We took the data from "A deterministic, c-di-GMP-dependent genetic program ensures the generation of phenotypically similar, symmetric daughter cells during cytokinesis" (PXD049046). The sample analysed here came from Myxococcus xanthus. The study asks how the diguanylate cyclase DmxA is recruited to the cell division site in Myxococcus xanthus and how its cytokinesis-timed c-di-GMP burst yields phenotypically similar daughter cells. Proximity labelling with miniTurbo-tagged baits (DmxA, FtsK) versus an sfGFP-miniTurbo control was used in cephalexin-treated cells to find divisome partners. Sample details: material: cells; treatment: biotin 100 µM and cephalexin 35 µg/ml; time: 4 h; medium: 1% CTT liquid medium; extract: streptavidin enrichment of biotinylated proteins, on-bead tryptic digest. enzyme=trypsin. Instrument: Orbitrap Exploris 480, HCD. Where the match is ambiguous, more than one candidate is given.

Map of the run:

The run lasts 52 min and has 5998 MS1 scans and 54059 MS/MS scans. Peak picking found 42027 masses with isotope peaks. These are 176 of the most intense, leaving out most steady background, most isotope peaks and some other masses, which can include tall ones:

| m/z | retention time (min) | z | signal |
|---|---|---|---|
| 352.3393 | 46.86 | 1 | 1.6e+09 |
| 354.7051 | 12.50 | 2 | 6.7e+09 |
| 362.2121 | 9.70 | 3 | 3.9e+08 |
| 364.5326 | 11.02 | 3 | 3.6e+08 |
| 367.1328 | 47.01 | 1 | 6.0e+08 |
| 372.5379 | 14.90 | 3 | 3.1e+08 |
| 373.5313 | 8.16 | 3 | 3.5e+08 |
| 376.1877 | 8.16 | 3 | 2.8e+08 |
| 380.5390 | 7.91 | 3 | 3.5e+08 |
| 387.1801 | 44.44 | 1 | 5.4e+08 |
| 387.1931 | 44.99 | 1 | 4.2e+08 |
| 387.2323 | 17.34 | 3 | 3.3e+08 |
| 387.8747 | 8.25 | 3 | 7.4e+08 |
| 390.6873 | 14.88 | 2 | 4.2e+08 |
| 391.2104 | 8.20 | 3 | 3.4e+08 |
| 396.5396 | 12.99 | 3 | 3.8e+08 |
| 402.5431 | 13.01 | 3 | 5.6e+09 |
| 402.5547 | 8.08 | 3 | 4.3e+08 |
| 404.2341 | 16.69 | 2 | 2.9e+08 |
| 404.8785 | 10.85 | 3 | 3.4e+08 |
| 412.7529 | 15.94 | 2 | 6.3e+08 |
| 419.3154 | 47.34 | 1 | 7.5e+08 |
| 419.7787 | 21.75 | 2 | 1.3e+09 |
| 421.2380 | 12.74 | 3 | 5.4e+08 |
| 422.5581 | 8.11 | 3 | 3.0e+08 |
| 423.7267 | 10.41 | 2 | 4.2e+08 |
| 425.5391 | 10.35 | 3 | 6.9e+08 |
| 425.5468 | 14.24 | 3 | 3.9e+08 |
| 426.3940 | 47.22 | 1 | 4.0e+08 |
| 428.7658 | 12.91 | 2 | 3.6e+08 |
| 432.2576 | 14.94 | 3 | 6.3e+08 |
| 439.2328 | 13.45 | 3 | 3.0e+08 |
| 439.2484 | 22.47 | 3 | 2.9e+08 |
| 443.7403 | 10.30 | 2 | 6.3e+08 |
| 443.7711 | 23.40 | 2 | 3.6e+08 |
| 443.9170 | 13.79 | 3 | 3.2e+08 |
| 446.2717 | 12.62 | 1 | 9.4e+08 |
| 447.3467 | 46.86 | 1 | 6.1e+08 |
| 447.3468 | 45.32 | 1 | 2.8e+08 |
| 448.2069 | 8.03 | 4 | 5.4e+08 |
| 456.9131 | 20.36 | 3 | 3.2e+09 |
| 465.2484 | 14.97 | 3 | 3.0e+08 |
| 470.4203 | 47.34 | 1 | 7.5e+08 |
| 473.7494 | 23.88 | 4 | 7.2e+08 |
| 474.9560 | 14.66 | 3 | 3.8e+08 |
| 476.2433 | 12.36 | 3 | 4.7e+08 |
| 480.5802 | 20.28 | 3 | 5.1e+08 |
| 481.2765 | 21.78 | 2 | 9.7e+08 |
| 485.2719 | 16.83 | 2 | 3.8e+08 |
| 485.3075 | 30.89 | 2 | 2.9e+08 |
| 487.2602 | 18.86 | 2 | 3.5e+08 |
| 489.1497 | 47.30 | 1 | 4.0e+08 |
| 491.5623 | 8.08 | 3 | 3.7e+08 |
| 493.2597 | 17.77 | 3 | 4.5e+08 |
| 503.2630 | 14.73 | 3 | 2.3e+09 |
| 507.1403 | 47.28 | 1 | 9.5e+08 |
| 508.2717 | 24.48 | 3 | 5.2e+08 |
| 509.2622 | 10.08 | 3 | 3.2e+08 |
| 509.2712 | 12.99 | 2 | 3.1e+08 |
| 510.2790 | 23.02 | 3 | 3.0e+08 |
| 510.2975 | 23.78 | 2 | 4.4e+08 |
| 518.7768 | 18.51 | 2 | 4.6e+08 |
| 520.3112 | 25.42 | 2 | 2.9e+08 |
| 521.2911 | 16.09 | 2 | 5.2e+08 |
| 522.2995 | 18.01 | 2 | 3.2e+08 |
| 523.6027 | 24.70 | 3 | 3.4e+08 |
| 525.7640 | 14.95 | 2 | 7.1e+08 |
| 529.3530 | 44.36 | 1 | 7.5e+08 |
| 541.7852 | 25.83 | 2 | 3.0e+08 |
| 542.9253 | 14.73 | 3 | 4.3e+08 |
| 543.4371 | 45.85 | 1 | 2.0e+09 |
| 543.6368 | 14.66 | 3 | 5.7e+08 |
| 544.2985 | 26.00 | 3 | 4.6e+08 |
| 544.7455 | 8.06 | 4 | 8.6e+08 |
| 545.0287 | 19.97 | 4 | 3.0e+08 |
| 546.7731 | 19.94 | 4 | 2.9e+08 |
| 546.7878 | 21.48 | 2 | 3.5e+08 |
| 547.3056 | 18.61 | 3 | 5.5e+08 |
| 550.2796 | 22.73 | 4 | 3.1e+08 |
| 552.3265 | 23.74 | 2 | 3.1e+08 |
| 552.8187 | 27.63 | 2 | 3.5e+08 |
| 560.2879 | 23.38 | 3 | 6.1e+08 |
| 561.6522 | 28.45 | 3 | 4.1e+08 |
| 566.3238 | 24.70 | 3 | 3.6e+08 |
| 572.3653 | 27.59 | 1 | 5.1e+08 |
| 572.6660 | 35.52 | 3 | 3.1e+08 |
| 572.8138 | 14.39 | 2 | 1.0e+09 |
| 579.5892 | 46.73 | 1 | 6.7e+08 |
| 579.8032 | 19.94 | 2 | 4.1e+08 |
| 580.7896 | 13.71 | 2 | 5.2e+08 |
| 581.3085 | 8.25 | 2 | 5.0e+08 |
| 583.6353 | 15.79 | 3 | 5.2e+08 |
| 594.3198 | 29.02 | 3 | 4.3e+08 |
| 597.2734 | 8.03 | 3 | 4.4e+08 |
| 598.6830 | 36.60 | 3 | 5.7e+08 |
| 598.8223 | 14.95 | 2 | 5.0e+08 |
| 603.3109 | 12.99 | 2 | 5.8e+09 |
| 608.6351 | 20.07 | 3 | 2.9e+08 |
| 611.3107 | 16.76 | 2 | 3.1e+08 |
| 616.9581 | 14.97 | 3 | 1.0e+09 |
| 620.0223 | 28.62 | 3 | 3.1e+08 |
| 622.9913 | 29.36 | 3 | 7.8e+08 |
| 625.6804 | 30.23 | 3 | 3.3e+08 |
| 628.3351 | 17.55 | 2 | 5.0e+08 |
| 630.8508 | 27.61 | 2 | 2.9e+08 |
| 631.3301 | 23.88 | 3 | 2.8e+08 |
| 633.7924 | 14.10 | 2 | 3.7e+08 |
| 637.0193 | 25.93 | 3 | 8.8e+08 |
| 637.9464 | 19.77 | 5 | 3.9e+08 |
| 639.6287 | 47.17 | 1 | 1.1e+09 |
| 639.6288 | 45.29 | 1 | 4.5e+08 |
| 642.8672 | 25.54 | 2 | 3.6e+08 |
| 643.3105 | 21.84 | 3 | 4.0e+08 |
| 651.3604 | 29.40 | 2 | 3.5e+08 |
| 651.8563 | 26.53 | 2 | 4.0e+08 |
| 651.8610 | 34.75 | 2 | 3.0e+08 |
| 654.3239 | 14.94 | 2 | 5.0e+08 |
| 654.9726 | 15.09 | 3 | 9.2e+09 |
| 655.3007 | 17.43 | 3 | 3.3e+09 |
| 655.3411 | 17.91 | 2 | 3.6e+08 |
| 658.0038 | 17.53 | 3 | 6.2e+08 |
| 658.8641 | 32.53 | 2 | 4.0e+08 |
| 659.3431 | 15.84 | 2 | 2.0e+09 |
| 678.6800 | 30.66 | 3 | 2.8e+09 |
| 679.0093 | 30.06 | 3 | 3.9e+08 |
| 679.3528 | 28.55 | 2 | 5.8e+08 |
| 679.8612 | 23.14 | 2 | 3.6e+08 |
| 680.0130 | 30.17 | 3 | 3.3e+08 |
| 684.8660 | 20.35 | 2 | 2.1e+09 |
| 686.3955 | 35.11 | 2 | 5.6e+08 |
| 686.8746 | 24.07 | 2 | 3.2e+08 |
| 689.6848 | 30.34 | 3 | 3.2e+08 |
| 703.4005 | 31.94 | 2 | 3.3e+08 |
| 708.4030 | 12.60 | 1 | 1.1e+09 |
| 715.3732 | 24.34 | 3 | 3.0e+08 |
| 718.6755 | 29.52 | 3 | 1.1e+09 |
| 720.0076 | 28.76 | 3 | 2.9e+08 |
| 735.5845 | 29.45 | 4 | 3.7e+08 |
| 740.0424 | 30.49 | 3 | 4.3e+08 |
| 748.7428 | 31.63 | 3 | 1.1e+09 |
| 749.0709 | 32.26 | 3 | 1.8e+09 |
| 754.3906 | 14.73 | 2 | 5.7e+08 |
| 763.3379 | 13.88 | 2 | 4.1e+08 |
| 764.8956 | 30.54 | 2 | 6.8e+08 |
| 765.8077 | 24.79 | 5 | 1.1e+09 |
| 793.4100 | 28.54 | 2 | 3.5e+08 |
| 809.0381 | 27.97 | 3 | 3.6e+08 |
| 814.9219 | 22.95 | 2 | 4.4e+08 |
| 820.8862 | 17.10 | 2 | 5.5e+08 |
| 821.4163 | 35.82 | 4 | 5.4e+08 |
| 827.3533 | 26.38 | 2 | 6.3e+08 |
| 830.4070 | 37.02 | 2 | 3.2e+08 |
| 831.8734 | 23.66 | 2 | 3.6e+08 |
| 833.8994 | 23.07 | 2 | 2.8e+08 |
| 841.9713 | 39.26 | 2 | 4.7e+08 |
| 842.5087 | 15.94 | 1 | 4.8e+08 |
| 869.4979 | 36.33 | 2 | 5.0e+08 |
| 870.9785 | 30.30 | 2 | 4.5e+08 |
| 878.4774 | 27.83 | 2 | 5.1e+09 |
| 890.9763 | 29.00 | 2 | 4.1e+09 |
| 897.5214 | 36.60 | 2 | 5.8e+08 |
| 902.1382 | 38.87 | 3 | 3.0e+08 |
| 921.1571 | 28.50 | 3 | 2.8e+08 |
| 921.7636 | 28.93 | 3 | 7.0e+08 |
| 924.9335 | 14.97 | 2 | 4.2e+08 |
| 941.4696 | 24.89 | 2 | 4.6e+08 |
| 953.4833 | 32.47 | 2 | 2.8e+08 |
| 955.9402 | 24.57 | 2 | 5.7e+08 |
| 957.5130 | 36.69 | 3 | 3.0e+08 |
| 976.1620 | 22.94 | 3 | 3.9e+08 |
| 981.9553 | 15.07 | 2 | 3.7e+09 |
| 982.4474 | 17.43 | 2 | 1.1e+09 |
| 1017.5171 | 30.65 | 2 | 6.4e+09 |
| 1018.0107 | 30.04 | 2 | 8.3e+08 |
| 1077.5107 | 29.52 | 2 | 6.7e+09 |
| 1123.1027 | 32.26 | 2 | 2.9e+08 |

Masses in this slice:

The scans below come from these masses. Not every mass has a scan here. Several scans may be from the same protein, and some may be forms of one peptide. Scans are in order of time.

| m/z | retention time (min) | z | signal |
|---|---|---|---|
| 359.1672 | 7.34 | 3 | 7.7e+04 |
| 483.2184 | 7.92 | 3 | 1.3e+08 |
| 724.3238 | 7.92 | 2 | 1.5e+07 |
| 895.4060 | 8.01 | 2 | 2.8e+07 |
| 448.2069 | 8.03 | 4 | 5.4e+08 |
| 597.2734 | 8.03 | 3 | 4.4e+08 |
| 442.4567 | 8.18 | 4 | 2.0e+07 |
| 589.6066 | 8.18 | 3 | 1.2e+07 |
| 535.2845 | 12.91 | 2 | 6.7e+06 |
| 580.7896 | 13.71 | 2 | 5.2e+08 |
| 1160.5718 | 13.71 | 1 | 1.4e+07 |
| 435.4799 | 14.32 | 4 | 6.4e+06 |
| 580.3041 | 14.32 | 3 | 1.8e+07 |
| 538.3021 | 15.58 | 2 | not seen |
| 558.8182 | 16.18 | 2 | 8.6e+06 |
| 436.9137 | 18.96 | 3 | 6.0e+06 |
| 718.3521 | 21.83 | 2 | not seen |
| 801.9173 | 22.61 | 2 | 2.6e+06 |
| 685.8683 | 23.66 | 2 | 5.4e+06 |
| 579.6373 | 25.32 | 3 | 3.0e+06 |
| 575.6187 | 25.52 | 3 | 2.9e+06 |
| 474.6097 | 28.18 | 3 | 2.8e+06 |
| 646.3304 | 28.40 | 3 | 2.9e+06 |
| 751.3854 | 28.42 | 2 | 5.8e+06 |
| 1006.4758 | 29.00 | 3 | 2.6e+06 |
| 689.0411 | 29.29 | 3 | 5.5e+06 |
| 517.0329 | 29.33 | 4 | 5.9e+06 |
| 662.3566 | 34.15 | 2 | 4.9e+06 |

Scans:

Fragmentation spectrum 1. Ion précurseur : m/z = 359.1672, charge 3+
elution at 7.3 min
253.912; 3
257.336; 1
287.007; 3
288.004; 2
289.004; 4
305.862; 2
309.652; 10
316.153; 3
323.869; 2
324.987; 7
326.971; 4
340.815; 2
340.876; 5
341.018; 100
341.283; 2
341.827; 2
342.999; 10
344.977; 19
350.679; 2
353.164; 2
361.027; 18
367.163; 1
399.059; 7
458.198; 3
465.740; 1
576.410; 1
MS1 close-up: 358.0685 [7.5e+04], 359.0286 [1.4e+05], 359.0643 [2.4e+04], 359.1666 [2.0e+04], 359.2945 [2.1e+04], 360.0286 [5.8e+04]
Call: EGRDDRGDR (very likely)
From: Small ribosomal subunit protein uS2 (rpsB, Q1D1H9)
Assigned peaks:
  309.65 y5++
  367.16 y6++
  316.15 y8+++
  458.20 b4+
  353.16 precursor-H2O+++

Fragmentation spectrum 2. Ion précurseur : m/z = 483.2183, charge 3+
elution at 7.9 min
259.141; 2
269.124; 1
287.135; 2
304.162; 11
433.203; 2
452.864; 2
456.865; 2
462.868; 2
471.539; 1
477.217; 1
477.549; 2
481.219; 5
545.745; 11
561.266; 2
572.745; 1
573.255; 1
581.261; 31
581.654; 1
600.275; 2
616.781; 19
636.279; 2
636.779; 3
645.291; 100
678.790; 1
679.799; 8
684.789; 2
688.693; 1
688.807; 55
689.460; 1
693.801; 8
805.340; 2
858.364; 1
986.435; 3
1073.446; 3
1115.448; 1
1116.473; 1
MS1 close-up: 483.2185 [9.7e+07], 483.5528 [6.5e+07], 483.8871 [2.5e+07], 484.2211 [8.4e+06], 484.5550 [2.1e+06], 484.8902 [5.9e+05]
Call: ASGAAERDEQEER (near certain)
From: Small ribosomal subunit protein uS2 (rpsB, Q1D1H9)
Assigned peaks:
  304.16 y2+
  433.20 y3+
  561.27 y4+
  805.34 y6+
  481.22 y7++
  545.75 y8++
  581.26 y9++
  616.78 y10++
  645.29 y11++
  688.81 y12++
  287.14 b4+
  572.75 b11++
  1073.45 y8-NH3+
  636.28 y11-H2O++
  636.78 y11-NH3++
  679.80 y12-H2O++
  269.12 b4-H2O+
  259.14 a4+
  477.22 precursor-H2O+++
  477.55 precursor-NH3+++

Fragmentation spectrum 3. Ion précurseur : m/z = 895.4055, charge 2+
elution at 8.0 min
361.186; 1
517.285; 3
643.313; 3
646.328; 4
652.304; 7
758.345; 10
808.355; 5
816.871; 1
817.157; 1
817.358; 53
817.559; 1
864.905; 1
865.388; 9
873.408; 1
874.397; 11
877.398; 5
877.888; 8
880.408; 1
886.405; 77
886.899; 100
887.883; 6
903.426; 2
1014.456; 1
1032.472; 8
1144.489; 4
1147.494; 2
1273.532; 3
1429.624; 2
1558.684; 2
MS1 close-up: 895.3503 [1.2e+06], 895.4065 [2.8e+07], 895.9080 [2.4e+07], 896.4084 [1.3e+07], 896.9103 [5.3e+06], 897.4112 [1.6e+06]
Compared with scan 2, this peptide measures about 342.16 Da heavier. Shifted by that mass, divided by the ion's charge: scan 2's y2+ to 646.33 (y5+ here), y4+ to 903.43 (y7+ here), y6+ to 1147.49 (y9+ here), y7++ to 652.30 (y10++ here).
Call: ASGAAERDEQEEREGR (near certain)
From: Small ribosomal subunit protein uS2 (rpsB, Q1D1H9)
Assigned peaks:
  361.19 y3+
  517.29 y4+
  646.33 y5+
  903.43 y7+
  1032.47 y8+
  1147.49 y9+
  652.30 y10++
  643.31 b7+
  758.35 b8+
  1144.49 b11+
  1273.53 b12+
  1429.62 b13+
  1558.68 b14+
  808.36 b15++
  1014.46 y8-H2O+
  886.41 precursor-H2O++
  886.90 precursor-NH3++

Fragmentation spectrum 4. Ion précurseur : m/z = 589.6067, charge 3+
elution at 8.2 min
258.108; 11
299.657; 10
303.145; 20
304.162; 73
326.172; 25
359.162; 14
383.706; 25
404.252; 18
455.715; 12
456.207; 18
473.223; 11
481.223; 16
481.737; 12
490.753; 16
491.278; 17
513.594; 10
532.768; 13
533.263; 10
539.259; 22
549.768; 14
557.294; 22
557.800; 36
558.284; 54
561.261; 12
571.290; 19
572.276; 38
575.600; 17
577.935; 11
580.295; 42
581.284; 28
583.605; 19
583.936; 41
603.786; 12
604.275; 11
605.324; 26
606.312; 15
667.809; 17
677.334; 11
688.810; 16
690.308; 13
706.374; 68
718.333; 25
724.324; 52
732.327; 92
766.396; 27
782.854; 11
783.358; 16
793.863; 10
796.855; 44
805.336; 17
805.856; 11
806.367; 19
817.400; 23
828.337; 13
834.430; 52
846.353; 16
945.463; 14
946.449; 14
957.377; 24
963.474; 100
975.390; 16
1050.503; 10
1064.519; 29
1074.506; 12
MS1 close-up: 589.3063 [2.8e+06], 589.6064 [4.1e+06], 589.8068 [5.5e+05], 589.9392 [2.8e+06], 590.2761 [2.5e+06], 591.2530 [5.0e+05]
Relative to scan 2, this peptide measures about 319.17 Da heavier. Recurring here: scan 2's y2+, y4+, y6+, y7++ and y12++. Moved by the same mass, divided by the ion's charge: that scan's b11++ to 732.33 (b13++ here).
Call: YRASGAAERDEQEER (near certain)
From: Small ribosomal subunit protein uS2 (rpsB, Q1D1H9)
Assigned peaks:
  304.16 y2+
  561.26 y4+
  690.31 y5+
  805.34 y6+
  481.22 y7++
  688.81 y12++
  724.32 y13++
  677.33 b7+
  806.37 b8+
  481.74 b9++
  539.26 b10++
  603.79 b11++
  667.81 b12++
  732.33 b13++
  796.86 b14++
  793.86 y14-NH3++
  303.15 b2-NH3+
  945.46 b9-NH3+
  473.22 b9-NH3++
  583.61 precursor-H2O+++
  583.94 precursor-NH3+++

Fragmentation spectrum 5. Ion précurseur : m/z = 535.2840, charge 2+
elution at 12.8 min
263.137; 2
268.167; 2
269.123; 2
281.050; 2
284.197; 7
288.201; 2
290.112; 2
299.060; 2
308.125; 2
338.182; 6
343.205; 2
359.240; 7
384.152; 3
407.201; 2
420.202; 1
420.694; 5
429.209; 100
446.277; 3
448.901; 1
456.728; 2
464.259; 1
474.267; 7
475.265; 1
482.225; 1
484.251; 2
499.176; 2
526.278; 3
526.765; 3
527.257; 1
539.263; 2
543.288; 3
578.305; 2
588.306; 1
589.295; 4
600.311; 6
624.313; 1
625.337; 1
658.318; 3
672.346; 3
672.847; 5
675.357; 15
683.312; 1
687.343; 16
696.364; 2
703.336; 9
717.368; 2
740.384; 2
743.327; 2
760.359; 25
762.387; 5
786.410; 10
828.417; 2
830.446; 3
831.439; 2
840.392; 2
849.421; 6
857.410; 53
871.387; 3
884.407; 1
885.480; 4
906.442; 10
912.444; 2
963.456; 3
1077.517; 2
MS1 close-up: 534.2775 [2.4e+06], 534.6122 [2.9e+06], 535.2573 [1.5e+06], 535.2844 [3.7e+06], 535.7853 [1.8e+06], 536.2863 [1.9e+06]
Call: VIPGNDDAIR (near certain)
From: Small ribosomal subunit protein uS2 (rpsB, Q1D1H9)
Assigned peaks:
  288.20 y2+
  359.24 y3+
  474.27 y4+
  589.30 y5+
  703.34 y6+
  760.36 y7+
  857.41 y8+
  429.21 y8++
  743.33 y7-NH3+
  840.39 y8-NH3+
  420.20 y8-H2O++
  420.69 y8-NH3++
  526.28 precursor-H2O++
  268.17 internal-IPG
  269.12 internal-PGN
  384.15 internal-PGND
  499.18 internal-PGNDD

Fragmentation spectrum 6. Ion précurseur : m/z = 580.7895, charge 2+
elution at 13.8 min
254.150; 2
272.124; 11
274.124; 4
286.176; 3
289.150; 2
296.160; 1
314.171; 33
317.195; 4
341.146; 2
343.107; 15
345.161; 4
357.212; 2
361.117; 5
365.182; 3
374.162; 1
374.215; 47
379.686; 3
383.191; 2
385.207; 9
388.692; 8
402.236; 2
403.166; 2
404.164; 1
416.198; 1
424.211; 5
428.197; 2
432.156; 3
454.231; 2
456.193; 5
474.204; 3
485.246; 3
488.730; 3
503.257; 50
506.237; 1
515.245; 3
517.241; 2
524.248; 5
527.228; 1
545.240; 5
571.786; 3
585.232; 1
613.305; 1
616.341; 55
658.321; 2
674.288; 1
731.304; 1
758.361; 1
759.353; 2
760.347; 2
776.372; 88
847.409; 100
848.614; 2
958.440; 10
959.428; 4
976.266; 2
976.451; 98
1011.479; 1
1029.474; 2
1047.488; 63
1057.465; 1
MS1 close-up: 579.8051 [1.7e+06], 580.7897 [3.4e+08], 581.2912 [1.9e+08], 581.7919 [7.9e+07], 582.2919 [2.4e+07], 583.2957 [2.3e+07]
Call: IAEAC[Carbamidomethyl]LEGAAR (near certain)
From: Small ribosomal subunit protein uS2 (rpsB, Q1D1H9)
Assigned peaks:
  317.20 y3+
  374.22 y4+
  503.26 y5+
  616.34 y6+
  776.37 y7+
  388.69 y7++
  847.41 y8+
  424.21 y8++
  976.45 y9+
  488.73 y9++
  1047.49 y10+
  524.25 y10++
  314.17 b3+
  385.21 b4+
  545.24 b5+
  658.32 b6+
  485.25 y5-H2O+
  758.36 y7-H2O+
  379.69 y7-H2O++
  958.44 y9-H2O+
  959.43 y9-NH3+
  1029.47 y10-H2O+
  515.25 y10-H2O++
  296.16 b3-H2O+
  527.23 b5-H2O+
  286.18 a3+
  357.21 a4+
  517.24 a5+
  571.79 precursor-H2O++
  272.12 internal-AEA
  274.12 internal-C[Carbamidomethyl]L
  343.11 internal-EAC[Carbamidomethyl]-H2O
  345.16 internal-AC[Carbamidomethyl]L
  361.12 internal-EAC[Carbamidomethyl]
  403.17 internal-C[Carbamidomethyl]LE
  432.16 internal-AEAC[Carbamidomethyl]
  474.20 internal-EAC[Carbamidomethyl]L

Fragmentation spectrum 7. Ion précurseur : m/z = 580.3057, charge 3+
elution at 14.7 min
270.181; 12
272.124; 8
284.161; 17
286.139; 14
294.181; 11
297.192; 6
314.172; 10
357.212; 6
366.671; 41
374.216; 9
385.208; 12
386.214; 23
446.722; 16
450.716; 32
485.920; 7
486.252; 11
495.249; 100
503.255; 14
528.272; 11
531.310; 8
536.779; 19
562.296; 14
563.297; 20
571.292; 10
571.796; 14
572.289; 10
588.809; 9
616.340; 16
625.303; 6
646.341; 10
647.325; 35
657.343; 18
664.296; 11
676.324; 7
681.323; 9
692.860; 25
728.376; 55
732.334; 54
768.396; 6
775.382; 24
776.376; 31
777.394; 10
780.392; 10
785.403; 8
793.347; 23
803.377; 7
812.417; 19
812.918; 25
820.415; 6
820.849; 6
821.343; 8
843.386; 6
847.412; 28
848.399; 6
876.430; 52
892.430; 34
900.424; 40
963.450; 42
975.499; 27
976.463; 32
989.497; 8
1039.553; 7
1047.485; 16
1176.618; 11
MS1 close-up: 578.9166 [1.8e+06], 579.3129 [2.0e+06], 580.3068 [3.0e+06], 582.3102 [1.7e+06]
Call: LFTSKIAEAC[Carbamidomethyl]LEGAAR picked at isotope +2 (very likely)
From: Small ribosomal subunit protein uS2 (rpsB, Q1D1H9)
Assigned peaks:
  374.22 y4+
  503.26 y5+
  616.34 y6+
  776.38 y7+
  847.41 y8+
  976.46 y9+
  1047.49 y10+
  812.42 y15++
  571.80 y11-H2O++
  812.92 y15++ isotope

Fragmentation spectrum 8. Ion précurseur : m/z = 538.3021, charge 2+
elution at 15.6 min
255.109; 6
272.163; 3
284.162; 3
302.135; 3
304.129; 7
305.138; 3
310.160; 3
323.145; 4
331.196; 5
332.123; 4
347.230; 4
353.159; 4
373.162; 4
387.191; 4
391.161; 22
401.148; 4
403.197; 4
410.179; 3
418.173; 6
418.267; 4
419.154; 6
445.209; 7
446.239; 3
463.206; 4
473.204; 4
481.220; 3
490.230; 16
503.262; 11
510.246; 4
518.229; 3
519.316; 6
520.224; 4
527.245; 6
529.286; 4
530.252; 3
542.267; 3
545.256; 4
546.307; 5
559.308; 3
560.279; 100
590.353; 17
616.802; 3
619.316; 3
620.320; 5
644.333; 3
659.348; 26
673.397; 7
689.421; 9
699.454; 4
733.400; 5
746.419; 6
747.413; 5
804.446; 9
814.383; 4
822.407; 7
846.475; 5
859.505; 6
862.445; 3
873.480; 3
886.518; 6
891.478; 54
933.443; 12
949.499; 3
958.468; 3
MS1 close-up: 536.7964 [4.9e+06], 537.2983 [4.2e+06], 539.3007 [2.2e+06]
Call: AISDVATAVTK (near certain)
From: histidine kinase (MXAN_6735, Q1CXM1)
Assigned peaks:
  347.23 y3+
  418.27 y4+
  519.32 y5+
  590.35 y6+
  689.42 y7+
  804.45 y8+
  891.48 y9+
  446.24 y9++
  272.16 b3+
  387.19 b4+
  873.48 y9-H2O+
  302.14 internal-SDV

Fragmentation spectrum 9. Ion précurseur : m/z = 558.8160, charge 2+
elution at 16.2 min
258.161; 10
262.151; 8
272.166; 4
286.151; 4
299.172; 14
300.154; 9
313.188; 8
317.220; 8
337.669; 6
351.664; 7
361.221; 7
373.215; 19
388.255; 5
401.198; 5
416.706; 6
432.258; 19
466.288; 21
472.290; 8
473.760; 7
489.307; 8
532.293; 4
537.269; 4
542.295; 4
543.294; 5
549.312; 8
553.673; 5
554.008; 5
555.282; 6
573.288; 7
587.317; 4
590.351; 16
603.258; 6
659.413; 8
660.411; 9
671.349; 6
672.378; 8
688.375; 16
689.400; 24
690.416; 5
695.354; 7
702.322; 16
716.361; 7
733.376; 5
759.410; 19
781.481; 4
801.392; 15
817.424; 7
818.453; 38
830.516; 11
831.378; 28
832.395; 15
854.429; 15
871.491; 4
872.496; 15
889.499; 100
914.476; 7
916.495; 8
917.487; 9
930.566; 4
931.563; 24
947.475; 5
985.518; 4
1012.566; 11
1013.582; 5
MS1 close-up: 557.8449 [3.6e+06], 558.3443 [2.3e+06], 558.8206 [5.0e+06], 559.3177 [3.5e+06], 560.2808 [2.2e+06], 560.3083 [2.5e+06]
Call: NIAEVTTAVAK (near certain)
From: histidine kinase (MXAN_6735, Q1CXM1)
Assigned peaks:
  317.22 y3+
  388.26 y4+
  489.31 y5+
  590.35 y6+
  818.45 y8+
  889.50 y9+
  299.17 b3+
  871.49 y9-H2O+
  300.15 internal-AEV
Probable co-eluting peptide: DKAC[Carbamidomethyl]QVVLAQQAVSR (3+, m/z 558.30): y2+ 262.15, y3+ 361.22, y4+ 432.26, b5+ 603.26, y6+ 688.38, b6+ 702.32, y7+ 759.41, b7+ 801.39, y8+ 872.50, b8+ 914.48, b9+ 985.52

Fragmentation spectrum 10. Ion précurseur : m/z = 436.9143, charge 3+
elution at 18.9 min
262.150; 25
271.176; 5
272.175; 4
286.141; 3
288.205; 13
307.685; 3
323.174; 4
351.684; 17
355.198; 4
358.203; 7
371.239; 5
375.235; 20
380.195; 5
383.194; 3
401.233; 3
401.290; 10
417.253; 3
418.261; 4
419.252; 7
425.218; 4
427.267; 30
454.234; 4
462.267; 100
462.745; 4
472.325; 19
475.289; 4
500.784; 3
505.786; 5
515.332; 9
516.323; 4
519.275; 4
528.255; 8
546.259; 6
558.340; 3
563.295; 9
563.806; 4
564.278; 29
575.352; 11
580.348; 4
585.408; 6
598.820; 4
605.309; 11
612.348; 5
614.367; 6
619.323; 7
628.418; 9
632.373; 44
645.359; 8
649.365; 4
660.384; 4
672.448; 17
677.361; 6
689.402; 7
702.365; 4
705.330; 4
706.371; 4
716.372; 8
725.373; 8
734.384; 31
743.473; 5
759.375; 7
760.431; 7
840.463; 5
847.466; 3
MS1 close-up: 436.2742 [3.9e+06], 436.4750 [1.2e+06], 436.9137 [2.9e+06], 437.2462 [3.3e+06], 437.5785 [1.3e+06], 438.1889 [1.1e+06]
Call: KYGGTGLGLSISR (near certain)
From: histidine kinase (MXAN_6735, Q1CXM1)
Assigned peaks:
  262.15 y2+
  375.24 y3+
  462.27 y4+
  575.35 y5+
  632.37 y6+
  564.28 b6+
  677.36 b7+
  734.38 b8+
  847.47 b9+
  614.37 y6-H2O+
  307.69 y6-H2O++
  716.37 b8-H2O+
  649.37 a7+

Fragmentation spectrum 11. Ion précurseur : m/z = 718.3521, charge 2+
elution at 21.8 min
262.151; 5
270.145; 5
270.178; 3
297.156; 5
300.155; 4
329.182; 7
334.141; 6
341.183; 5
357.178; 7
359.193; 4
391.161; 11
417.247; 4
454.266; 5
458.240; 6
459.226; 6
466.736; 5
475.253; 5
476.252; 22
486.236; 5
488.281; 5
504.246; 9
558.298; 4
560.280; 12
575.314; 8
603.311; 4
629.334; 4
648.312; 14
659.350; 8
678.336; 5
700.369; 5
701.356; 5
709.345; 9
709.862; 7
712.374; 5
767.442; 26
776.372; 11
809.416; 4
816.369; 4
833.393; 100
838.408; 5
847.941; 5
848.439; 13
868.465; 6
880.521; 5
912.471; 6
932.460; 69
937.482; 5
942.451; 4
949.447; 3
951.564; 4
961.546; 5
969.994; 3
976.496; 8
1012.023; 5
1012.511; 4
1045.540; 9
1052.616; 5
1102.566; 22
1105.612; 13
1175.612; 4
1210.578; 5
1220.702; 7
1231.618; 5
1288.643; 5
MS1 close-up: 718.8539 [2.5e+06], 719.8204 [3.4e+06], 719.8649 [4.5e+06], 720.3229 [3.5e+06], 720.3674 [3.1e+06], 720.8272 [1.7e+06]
Call: FGEGLVGQC[Carbamidomethyl]ALER (near certain)
From: histidine kinase (MXAN_6735, Q1CXM1)
Assigned peaks:
  417.25 y3+
  488.28 y4+
  648.31 y5+
  776.37 y6+
  833.39 y7+
  932.46 y8+
  466.74 y8++
  1045.54 y9+
  1102.57 y10+
  1231.62 y11+
  1288.64 y12+
  334.14 b3+
  391.16 b4+
  504.25 b5+
  603.31 b6+
  816.37 y7-NH3+
  486.24 b5-H2O+
  476.25 a5+
  709.35 precursor-H2O++
  300.16 internal-EGL
  357.18 internal-GEGL

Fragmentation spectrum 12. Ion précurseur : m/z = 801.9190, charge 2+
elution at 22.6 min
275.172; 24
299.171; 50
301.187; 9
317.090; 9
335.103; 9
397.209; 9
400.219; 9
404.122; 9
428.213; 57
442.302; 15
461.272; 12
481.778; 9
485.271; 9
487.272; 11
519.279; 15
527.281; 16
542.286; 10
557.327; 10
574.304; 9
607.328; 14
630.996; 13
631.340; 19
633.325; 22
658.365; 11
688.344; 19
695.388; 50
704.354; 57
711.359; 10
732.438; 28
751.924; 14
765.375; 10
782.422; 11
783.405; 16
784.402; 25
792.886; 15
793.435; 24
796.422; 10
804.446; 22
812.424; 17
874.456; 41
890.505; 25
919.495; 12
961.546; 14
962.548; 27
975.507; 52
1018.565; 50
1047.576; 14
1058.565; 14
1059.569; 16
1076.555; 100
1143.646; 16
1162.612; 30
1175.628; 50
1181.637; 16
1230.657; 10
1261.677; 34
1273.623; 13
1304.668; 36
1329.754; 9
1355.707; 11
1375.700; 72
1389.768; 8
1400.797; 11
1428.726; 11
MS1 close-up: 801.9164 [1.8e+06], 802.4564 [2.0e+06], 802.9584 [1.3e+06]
Call: NIAEVTTAVANGDLSK (near certain)
From: histidine kinase (MXAN_6735, Q1CXM1)
Assigned peaks:
  519.28 y5+
  633.33 y6+
  704.35 y7+
  874.46 y9+
  975.51 y10+
  1076.56 y11+
  1175.63 y12+
  1304.67 y13+
  1375.70 y14+
  299.17 b3+
  428.21 b4+
  527.28 b5+
  711.36 b7-H2O+
  400.22 a4+

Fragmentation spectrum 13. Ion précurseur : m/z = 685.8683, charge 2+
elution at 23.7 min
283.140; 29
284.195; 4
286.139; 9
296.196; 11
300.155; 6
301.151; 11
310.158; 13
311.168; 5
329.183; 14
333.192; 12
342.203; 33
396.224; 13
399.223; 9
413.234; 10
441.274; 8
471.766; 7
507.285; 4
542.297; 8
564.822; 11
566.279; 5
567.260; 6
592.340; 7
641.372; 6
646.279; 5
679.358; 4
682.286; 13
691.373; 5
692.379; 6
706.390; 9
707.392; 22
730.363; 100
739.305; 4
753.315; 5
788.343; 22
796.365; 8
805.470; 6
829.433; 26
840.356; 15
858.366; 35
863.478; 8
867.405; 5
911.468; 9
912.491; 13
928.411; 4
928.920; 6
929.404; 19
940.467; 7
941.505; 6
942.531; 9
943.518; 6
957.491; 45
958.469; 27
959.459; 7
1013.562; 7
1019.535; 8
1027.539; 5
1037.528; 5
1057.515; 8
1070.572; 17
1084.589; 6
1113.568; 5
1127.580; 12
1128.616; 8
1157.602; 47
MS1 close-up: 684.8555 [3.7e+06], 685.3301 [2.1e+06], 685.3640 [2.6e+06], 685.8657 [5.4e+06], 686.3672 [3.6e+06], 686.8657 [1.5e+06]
Call: NVSIQVPASWNR (toss-up) / NVSLQVPASWNR (toss-up)
The I/L forms fit the peaks equally well.
From: Lipoprotein (HNV28_02860, A0A7Y4IDX5)
Assigned peaks (top candidate):
  730.36 y6+
  829.43 y7+
  957.49 y8+
  1070.57 y9+
  1157.60 y10+
  301.15 b3+
  542.30 b5+
  940.47 y8-NH3+
  283.14 b3-H2O+
  396.22 b4-H2O+
  329.18 internal-SIQ

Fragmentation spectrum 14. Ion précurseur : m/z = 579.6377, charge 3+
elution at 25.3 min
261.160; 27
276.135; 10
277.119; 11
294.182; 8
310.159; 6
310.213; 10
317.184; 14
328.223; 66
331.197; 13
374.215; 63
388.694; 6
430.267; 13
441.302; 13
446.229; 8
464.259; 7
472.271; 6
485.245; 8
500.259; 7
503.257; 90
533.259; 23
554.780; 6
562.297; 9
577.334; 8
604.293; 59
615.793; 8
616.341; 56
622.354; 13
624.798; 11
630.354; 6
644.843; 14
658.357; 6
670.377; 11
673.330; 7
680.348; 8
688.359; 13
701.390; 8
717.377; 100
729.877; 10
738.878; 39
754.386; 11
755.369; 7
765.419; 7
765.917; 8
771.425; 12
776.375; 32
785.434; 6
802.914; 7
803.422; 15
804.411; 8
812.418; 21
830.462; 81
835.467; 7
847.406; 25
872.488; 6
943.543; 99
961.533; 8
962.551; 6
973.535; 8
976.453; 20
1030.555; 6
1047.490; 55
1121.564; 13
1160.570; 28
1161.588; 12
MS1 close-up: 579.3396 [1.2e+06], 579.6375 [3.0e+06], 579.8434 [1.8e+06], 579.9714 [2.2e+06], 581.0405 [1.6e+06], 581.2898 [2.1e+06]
Against scan 6, the neutral mass is about 576.33 Da heavier. The peaks in common include scan 6's y4+, y5+, y6+, y7+, y7++, y8+, y9+ and y10+. Moved by the same mass, divided by the ion's charge: scan 6's b4+ to 961.53 (b9+ here), b5+ to 1121.56 (b10+ here), y10++ to 812.42 (y15++ here).
Call: LFTSKIAEAC[Carbamidomethyl]LEGAAR (near certain)
From: Small ribosomal subunit protein uS2 (rpsB, Q1D1H9)
Assigned peaks:
  374.22 y4+
  503.26 y5+
  616.34 y6+
  776.38 y7+
  388.69 y7++
  847.41 y8+
  976.45 y9+
  1047.49 y10+
  1160.57 y11+
  644.84 y12++
  688.36 y13++
  738.88 y14++
  812.42 y15++
  261.16 b2+
  577.33 b5+
  961.53 b9+
  1121.56 b10+
  485.25 y5-H2O+
  729.88 y14-H2O++
  872.49 b8-H2O+
  472.27 b9-H2O++
  317.18 internal-TSK
  430.27 internal-TSKI
Probable co-eluting peptide: TLLLLASDSPK (2+, m/z 579.34): b3+ 328.22, y3+ 331.20, y5+ 533.26, y6+ 604.29, y7+ 717.38, y8+ 830.46, y9+ 943.54

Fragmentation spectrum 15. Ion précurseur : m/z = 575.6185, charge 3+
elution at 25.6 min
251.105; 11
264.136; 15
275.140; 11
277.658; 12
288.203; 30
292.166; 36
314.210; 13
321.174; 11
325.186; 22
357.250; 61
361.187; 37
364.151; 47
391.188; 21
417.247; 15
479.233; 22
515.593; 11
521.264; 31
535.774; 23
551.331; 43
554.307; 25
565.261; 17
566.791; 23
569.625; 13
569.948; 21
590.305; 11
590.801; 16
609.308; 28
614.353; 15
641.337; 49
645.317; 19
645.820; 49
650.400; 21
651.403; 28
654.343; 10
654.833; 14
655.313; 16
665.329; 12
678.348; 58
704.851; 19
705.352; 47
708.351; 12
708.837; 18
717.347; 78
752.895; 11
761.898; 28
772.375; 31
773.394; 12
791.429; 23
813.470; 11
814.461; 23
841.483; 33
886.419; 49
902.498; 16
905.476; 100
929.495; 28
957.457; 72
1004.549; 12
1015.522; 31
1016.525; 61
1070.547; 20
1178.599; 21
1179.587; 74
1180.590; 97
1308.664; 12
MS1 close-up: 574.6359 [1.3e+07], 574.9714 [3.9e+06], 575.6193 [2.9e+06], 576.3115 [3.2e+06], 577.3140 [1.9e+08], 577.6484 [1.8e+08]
Call: YKSEFLANMSHELR (near certain)
From: histidine kinase (MXAN_6735, Q1CXM1)
Assigned peaks:
  288.20 y2+
  417.25 y3+
  554.31 y4+
  277.66 y4++
  641.34 y5+
  321.17 y5++
  772.38 y6+
  886.42 y7+
  957.46 y8+
  479.23 y8++
  1070.55 y9+
  535.77 y9++
  609.31 y10++
  717.35 y12++
  521.26 y13+++
  292.17 b2+
  655.31 b5+
  708.35 y12-H2O++
  708.84 y12-NH3++
  275.14 b2-NH3+
  361.19 b3-H2O+
  569.95 precursor-NH3+++
  364.15 internal-SEF
Probable co-eluting peptide: SLITQYSDYVGHPIK (3+, m/z 574.30): b3+ 314.21, y3+ 357.25, y5+ 551.33, y6+ 650.40, y9+ 1015.52

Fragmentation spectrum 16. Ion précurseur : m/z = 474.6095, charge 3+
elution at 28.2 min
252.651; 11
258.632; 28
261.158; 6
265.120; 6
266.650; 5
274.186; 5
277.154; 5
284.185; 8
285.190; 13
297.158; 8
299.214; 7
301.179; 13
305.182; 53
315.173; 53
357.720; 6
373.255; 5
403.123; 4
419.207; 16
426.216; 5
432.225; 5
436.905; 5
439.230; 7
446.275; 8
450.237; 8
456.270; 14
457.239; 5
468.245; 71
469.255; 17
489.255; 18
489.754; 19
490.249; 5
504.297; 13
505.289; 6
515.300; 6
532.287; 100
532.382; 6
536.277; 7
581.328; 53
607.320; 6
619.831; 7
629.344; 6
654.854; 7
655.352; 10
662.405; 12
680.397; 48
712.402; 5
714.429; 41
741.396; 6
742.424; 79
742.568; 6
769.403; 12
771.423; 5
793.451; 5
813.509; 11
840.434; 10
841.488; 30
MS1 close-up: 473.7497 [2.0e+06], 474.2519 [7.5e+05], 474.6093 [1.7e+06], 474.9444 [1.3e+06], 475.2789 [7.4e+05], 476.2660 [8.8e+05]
Call: FRDLPIVIYTGK (near certain)
From: histidine kinase (MXAN_6735, Q1CXM1)
Assigned peaks:
  305.18 y3+
  468.25 y4+
  581.33 y5+
  680.40 y6+
  419.21 b3+
  532.29 b4+
  266.65 b4++
  629.34 b5+
  315.17 b5++
  742.42 b6+
  841.49 b7+
  450.24 y4-H2O+
  714.43 a6+
  265.12 internal-YT
  277.15 internal-IY

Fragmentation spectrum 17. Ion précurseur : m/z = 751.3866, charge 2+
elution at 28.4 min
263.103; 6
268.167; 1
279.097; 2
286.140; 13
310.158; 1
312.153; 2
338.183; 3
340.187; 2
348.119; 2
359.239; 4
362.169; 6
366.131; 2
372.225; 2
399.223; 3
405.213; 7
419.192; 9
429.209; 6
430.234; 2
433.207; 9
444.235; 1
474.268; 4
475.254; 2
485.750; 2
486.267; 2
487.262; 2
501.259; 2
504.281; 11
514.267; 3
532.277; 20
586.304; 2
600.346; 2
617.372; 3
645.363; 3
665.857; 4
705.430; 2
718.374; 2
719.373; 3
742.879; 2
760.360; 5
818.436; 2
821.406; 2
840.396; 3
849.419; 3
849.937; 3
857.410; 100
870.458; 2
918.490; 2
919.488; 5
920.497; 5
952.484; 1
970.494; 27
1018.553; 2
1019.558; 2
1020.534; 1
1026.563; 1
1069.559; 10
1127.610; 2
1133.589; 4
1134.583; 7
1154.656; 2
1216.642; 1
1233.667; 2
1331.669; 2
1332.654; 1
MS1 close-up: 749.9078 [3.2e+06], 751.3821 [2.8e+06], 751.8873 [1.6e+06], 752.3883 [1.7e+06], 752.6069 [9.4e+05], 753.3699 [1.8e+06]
Against scan 5, the neutral mass is about 432.21 Da heavier. The peaks in common include scan 5's y3+, y4+, y7+, y8+ and y8++.
Call: GIDFVIPGNDDAIR (near certain)
From: Small ribosomal subunit protein uS2 (rpsB, Q1D1H9)
Assigned peaks:
  359.24 y3+
  474.27 y4+
  760.36 y7+
  857.41 y8+
  429.21 y8++
  970.49 y9+
  485.75 y9++
  1069.56 y10+
  1216.64 y11+
  1331.67 y12+
  286.14 b3+
  433.21 b4+
  532.28 b5+
  645.36 b6+
  952.48 y9-H2O+
  514.27 b5-H2O+
  405.21 a4+
  504.28 a5+
  742.88 precursor-NH3++
  263.10 internal-DF
  268.17 internal-IPG
  362.17 internal-DFV
  475.25 internal-IDFV

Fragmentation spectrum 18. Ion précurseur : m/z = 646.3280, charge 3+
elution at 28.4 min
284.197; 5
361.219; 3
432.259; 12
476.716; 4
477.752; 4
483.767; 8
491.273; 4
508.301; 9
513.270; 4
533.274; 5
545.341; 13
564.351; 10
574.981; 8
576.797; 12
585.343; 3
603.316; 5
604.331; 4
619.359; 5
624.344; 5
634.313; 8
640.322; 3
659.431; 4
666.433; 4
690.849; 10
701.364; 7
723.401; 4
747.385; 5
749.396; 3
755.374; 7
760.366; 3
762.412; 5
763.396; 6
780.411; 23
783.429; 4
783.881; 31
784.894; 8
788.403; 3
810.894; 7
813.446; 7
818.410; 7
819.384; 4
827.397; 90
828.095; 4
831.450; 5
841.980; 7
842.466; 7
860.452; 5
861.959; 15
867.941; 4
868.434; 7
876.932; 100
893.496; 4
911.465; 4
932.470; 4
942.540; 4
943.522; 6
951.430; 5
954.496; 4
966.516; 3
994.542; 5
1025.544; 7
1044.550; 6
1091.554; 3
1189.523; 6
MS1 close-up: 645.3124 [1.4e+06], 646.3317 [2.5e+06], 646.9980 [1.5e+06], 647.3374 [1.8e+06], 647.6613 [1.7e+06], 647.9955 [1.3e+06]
Call: AIVSGELDADRMDYLLR (near certain)
From: Phosphohydrolase (BHS09_29765, A0AAE6G4M0)
Assigned peaks:
  564.35 y4+
  966.52 y7+
  483.77 y7++
  576.80 y9++
  634.31 y10++
  690.85 y11++
  755.37 y12++
  783.88 y13++
  827.40 y14++
  876.93 y15++
  284.20 b3+
  867.94 y15-H2O++
  868.43 y15-NH3++
  640.32 precursor-H2O+++

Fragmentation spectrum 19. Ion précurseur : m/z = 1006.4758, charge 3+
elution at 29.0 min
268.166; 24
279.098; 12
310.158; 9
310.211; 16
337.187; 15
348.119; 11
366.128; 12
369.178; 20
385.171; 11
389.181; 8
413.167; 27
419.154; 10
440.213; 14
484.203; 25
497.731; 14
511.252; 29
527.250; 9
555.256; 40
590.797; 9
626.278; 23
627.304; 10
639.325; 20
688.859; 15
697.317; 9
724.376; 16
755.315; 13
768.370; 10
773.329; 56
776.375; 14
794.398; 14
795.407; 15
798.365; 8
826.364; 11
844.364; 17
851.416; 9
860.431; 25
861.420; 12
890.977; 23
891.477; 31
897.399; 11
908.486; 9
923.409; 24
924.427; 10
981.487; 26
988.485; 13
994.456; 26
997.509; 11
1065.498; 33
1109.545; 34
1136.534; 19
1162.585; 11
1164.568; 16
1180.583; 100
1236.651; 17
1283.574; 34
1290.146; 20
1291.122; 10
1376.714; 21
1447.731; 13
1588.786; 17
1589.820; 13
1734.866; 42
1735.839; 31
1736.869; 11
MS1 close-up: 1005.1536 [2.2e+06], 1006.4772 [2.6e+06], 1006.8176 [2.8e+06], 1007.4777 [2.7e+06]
Call: GPLVEMK[Biotin]GAAPVASAEPAAEAAPEGEAAAE (long shot)
From: Small ribosomal subunit protein uS2 (rpsB, Q1D1H9), if the peptide is right
Assigned peaks:
  773.33 y8+
  844.36 y9+
  1283.57 y14+
  268.17 b3+
  981.49 b7+
  1109.55 b9+
  1180.58 b10+
  590.80 b10++
  639.33 b11++
  1376.71 b12+
  688.86 b12++
  1447.73 b13+
  724.38 b13++
  1734.87 b16+
  755.32 y8-H2O+
  826.36 y9-H2O+
  897.40 y10-H2O+
  511.25 b8-NH3++
  1162.59 b10-H2O+
  1588.79 b15-NH3+
  794.40 b15-H2O++
  310.21 internal-PLV
  369.18 internal-AEPA
  385.17 internal-SAEP
  413.17 internal-PEGE
  440.21 internal-PAAEA
  484.20 internal-PEGEA

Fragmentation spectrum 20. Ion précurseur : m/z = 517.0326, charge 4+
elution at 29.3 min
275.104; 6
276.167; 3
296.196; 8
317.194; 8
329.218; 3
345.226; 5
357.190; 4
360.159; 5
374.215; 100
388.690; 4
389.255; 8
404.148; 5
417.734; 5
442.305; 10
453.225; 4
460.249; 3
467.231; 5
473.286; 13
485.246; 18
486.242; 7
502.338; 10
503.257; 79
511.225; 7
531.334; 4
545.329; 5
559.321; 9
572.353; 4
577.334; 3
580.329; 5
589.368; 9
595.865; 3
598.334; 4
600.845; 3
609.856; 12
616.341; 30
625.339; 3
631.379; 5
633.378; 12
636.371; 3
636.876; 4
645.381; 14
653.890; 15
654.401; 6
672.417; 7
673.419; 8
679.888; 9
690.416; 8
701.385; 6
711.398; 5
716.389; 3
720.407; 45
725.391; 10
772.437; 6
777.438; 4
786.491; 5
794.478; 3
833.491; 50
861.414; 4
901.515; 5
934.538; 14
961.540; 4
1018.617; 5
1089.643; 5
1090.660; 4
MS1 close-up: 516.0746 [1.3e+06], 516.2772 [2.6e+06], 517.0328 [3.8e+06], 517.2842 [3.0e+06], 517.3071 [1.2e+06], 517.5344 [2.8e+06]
Against scan 14, the neutral mass is about 328.21 Da heavier. Recurring here: that scan's y4+, y5+, y6+ and y7++. Moved by the same mass: scan 14's b2+ to 589.37 (b5+ here).
Call: SIKLFTSKIAEAC[Carbamidomethyl]LEGAAR (near certain)
From: Small ribosomal subunit protein uS2 (rpsB, Q1D1H9)
Assigned peaks:
  317.19 y3+
  374.22 y4+
  503.26 y5+
  616.34 y6+
  388.69 y7++
  329.22 b3+
  442.31 b4+
  589.37 b5+
  690.42 b6+
  777.44 b7+
  1018.62 b9+
  545.33 b10++
  609.86 b11++
  645.38 b12++
  725.39 b13++
  357.19 y4-NH3+
  485.25 y5-H2O+
  598.33 y6-H2O+
  572.35 b5-NH3+
  672.42 b6-H2O+
  600.85 b11-H2O++
  636.37 b12-H2O++
  716.39 b13-H2O++
  389.26 internal-KLF
  502.34 internal-IKLF
  636.88 b12-H2O++ isotope

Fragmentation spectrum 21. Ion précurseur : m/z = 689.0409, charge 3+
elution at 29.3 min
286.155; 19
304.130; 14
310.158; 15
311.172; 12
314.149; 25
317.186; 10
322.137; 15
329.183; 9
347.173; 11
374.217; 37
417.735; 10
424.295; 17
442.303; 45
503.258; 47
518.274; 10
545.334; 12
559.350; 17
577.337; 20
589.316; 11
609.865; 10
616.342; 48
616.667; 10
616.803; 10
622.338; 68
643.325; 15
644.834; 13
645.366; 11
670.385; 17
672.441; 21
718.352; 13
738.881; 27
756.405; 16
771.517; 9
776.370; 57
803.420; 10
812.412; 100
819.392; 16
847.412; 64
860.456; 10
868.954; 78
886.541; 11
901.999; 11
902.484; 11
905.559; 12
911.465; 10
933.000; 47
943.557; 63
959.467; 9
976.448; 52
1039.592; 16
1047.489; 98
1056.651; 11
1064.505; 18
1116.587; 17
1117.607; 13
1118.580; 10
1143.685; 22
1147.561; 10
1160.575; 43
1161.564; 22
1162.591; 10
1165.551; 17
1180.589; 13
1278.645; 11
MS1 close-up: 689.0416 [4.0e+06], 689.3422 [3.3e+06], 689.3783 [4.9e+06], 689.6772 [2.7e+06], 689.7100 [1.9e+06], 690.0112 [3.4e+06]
The same neutral mass as scan 20, at another charge and at about the same time. Recurring here: that scan's b4+, b10++, b11++, b12++, y4+, y5+ and y6+.
Call: SIKLFTSKIAEAC[Carbamidomethyl]LEGAAR (near certain)
From: Small ribosomal subunit protein uS2 (rpsB, Q1D1H9)
Assigned peaks:
  374.22 y4+
  503.26 y5+
  616.34 y6+
  776.37 y7+
  847.41 y8+
  976.45 y9+
  1047.49 y10+
  1160.58 y11+
  644.83 y12++
  738.88 y14++
  812.41 y15++
  868.95 y16++
  933.00 y17++
  622.34 y17+++
  442.30 b4+
  905.56 b8+
  545.33 b10++
  609.87 b11++
  645.37 b12++
  803.42 y15-H2O++
  860.46 y16-NH3++
  424.30 b4-H2O+
Probable co-eluting peptide: YASIGDVIVVSVR (2+, m/z 689.39): b3+ 322.14, y6+ 672.44, y8+ 886.54, y9+ 943.56

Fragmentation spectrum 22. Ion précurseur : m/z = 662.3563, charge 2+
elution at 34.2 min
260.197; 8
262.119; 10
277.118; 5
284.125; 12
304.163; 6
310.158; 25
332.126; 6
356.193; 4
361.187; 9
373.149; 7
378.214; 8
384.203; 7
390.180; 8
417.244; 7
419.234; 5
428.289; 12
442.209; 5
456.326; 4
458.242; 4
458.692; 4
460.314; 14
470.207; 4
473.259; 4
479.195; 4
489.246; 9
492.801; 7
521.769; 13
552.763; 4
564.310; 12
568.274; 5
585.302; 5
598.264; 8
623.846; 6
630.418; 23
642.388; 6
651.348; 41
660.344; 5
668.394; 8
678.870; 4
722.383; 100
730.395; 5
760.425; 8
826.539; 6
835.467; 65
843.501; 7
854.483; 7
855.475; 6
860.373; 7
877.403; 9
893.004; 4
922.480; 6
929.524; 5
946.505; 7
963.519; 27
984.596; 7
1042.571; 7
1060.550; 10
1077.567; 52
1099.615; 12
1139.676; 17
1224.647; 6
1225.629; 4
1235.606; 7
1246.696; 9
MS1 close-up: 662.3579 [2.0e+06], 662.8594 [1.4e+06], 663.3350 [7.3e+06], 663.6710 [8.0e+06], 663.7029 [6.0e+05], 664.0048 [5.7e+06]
Call: VFNQLASFLER (near certain)
From: histidine kinase (MXAN_6735, Q1CXM1)
Assigned peaks:
  304.16 y2+
  417.24 y3+
  564.31 y4+
  651.35 y5+
  722.38 y6+
  835.47 y7+
  963.52 y8+
  1077.57 y9+
  1224.65 y10+
  361.19 b3+
  489.25 b4+
  946.51 y8-NH3+
  473.26 y8-H2O++
  1060.55 y9-NH3+
  585.30 b5-NH3+
  262.12 internal-FN
  356.19 internal-NQL
  390.18 internal-FNQ
Probable co-eluting peptide: AMEFLQKPLSSLVDPIAK (3+, m/z 663.03): b3+ 332.13, y4+ 428.29, b4+ 479.20, y9+ 929.52

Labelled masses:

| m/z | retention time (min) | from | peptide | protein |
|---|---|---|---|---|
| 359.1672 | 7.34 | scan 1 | EGRDDRGDR | rpsB |
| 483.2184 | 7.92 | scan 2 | ASGAAERDEQEER | rpsB |
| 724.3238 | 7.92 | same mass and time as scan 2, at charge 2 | ASGAAERDEQEER | rpsB |
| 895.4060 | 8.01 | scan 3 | ASGAAERDEQEEREGR | rpsB |
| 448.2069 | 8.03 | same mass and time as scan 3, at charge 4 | ASGAAERDEQEEREGR | rpsB |
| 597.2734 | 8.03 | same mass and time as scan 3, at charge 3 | ASGAAERDEQEEREGR | rpsB |
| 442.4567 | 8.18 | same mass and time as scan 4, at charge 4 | YRASGAAERDEQEER | rpsB |
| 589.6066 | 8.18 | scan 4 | YRASGAAERDEQEER | rpsB |
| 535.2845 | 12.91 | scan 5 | VIPGNDDAIR | rpsB |
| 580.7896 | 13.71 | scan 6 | IAEAC[Carbamidomethyl]LEGAAR | rpsB |
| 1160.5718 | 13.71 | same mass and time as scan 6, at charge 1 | IAEAC[Carbamidomethyl]LEGAAR | rpsB |
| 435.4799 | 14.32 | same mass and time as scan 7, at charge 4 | LFTSKIAEAC[Carbamidomethyl]LEGAAR picked at isotope +2 | rpsB |
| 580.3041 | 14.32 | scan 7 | LFTSKIAEAC[Carbamidomethyl]LEGAAR picked at isotope +2 | rpsB |
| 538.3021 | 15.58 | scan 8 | AISDVATAVTK | histidine kinase (Q1CXM1) |
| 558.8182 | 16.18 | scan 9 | NIAEVTTAVAK | histidine kinase (Q1CXM1) |
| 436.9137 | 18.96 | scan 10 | KYGGTGLGLSISR | histidine kinase (Q1CXM1) |
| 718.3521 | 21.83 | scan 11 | FGEGLVGQC[Carbamidomethyl]ALER | histidine kinase (Q1CXM1) |
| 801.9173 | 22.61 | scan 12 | NIAEVTTAVANGDLSK | histidine kinase (Q1CXM1) |
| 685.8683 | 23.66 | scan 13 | NVSIQVPASWNR (I or L uncertain) | Lipoprotein (A0A7Y4IDX5) |
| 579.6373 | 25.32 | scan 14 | LFTSKIAEAC[Carbamidomethyl]LEGAAR | rpsB |
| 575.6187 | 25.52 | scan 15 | YKSEFLANMSHELR | histidine kinase (Q1CXM1) |
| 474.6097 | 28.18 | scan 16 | FRDLPIVIYTGK | histidine kinase (Q1CXM1) |
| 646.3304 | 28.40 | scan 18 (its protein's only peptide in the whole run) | AIVSGELDADRMDYLLR | Phosphohydrolase (A0AAE6G4M0) (rests on one peptide) |
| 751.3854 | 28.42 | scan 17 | GIDFVIPGNDDAIR | rpsB |
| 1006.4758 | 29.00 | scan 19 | GPLVEMK[Biotin]GAAPVASAEPAAEAAPEGEAAAE (only a guess) | rpsB, if the peptide is right |
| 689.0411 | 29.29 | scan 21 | SIKLFTSKIAEAC[Carbamidomethyl]LEGAAR | rpsB |
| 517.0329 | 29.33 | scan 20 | SIKLFTSKIAEAC[Carbamidomethyl]LEGAAR | rpsB |
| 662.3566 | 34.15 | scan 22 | VFNQLASFLER | histidine kinase (Q1CXM1) |

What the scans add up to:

- Scans 1, 2, 3, 4, 5, 6, 7, 14, 17, 20 and 21: 9 peptides of Small ribosomal subunit protein uS2 (rpsB, Q1D1H9). These scans cover residues 198-254 of its 312 residues. Scan 19 may belong here too.
- Scans 8, 9, 10, 11, 12, 15, 16 and 22: 8 peptides of histidine kinase (MXAN_6735, Q1CXM1). These scans cover residues 747-757, 931-946, 1483-1493, 1607-1619, 1773-1786, 1971-1983, 2197-2207 and 2282-2293 of its 2478 residues.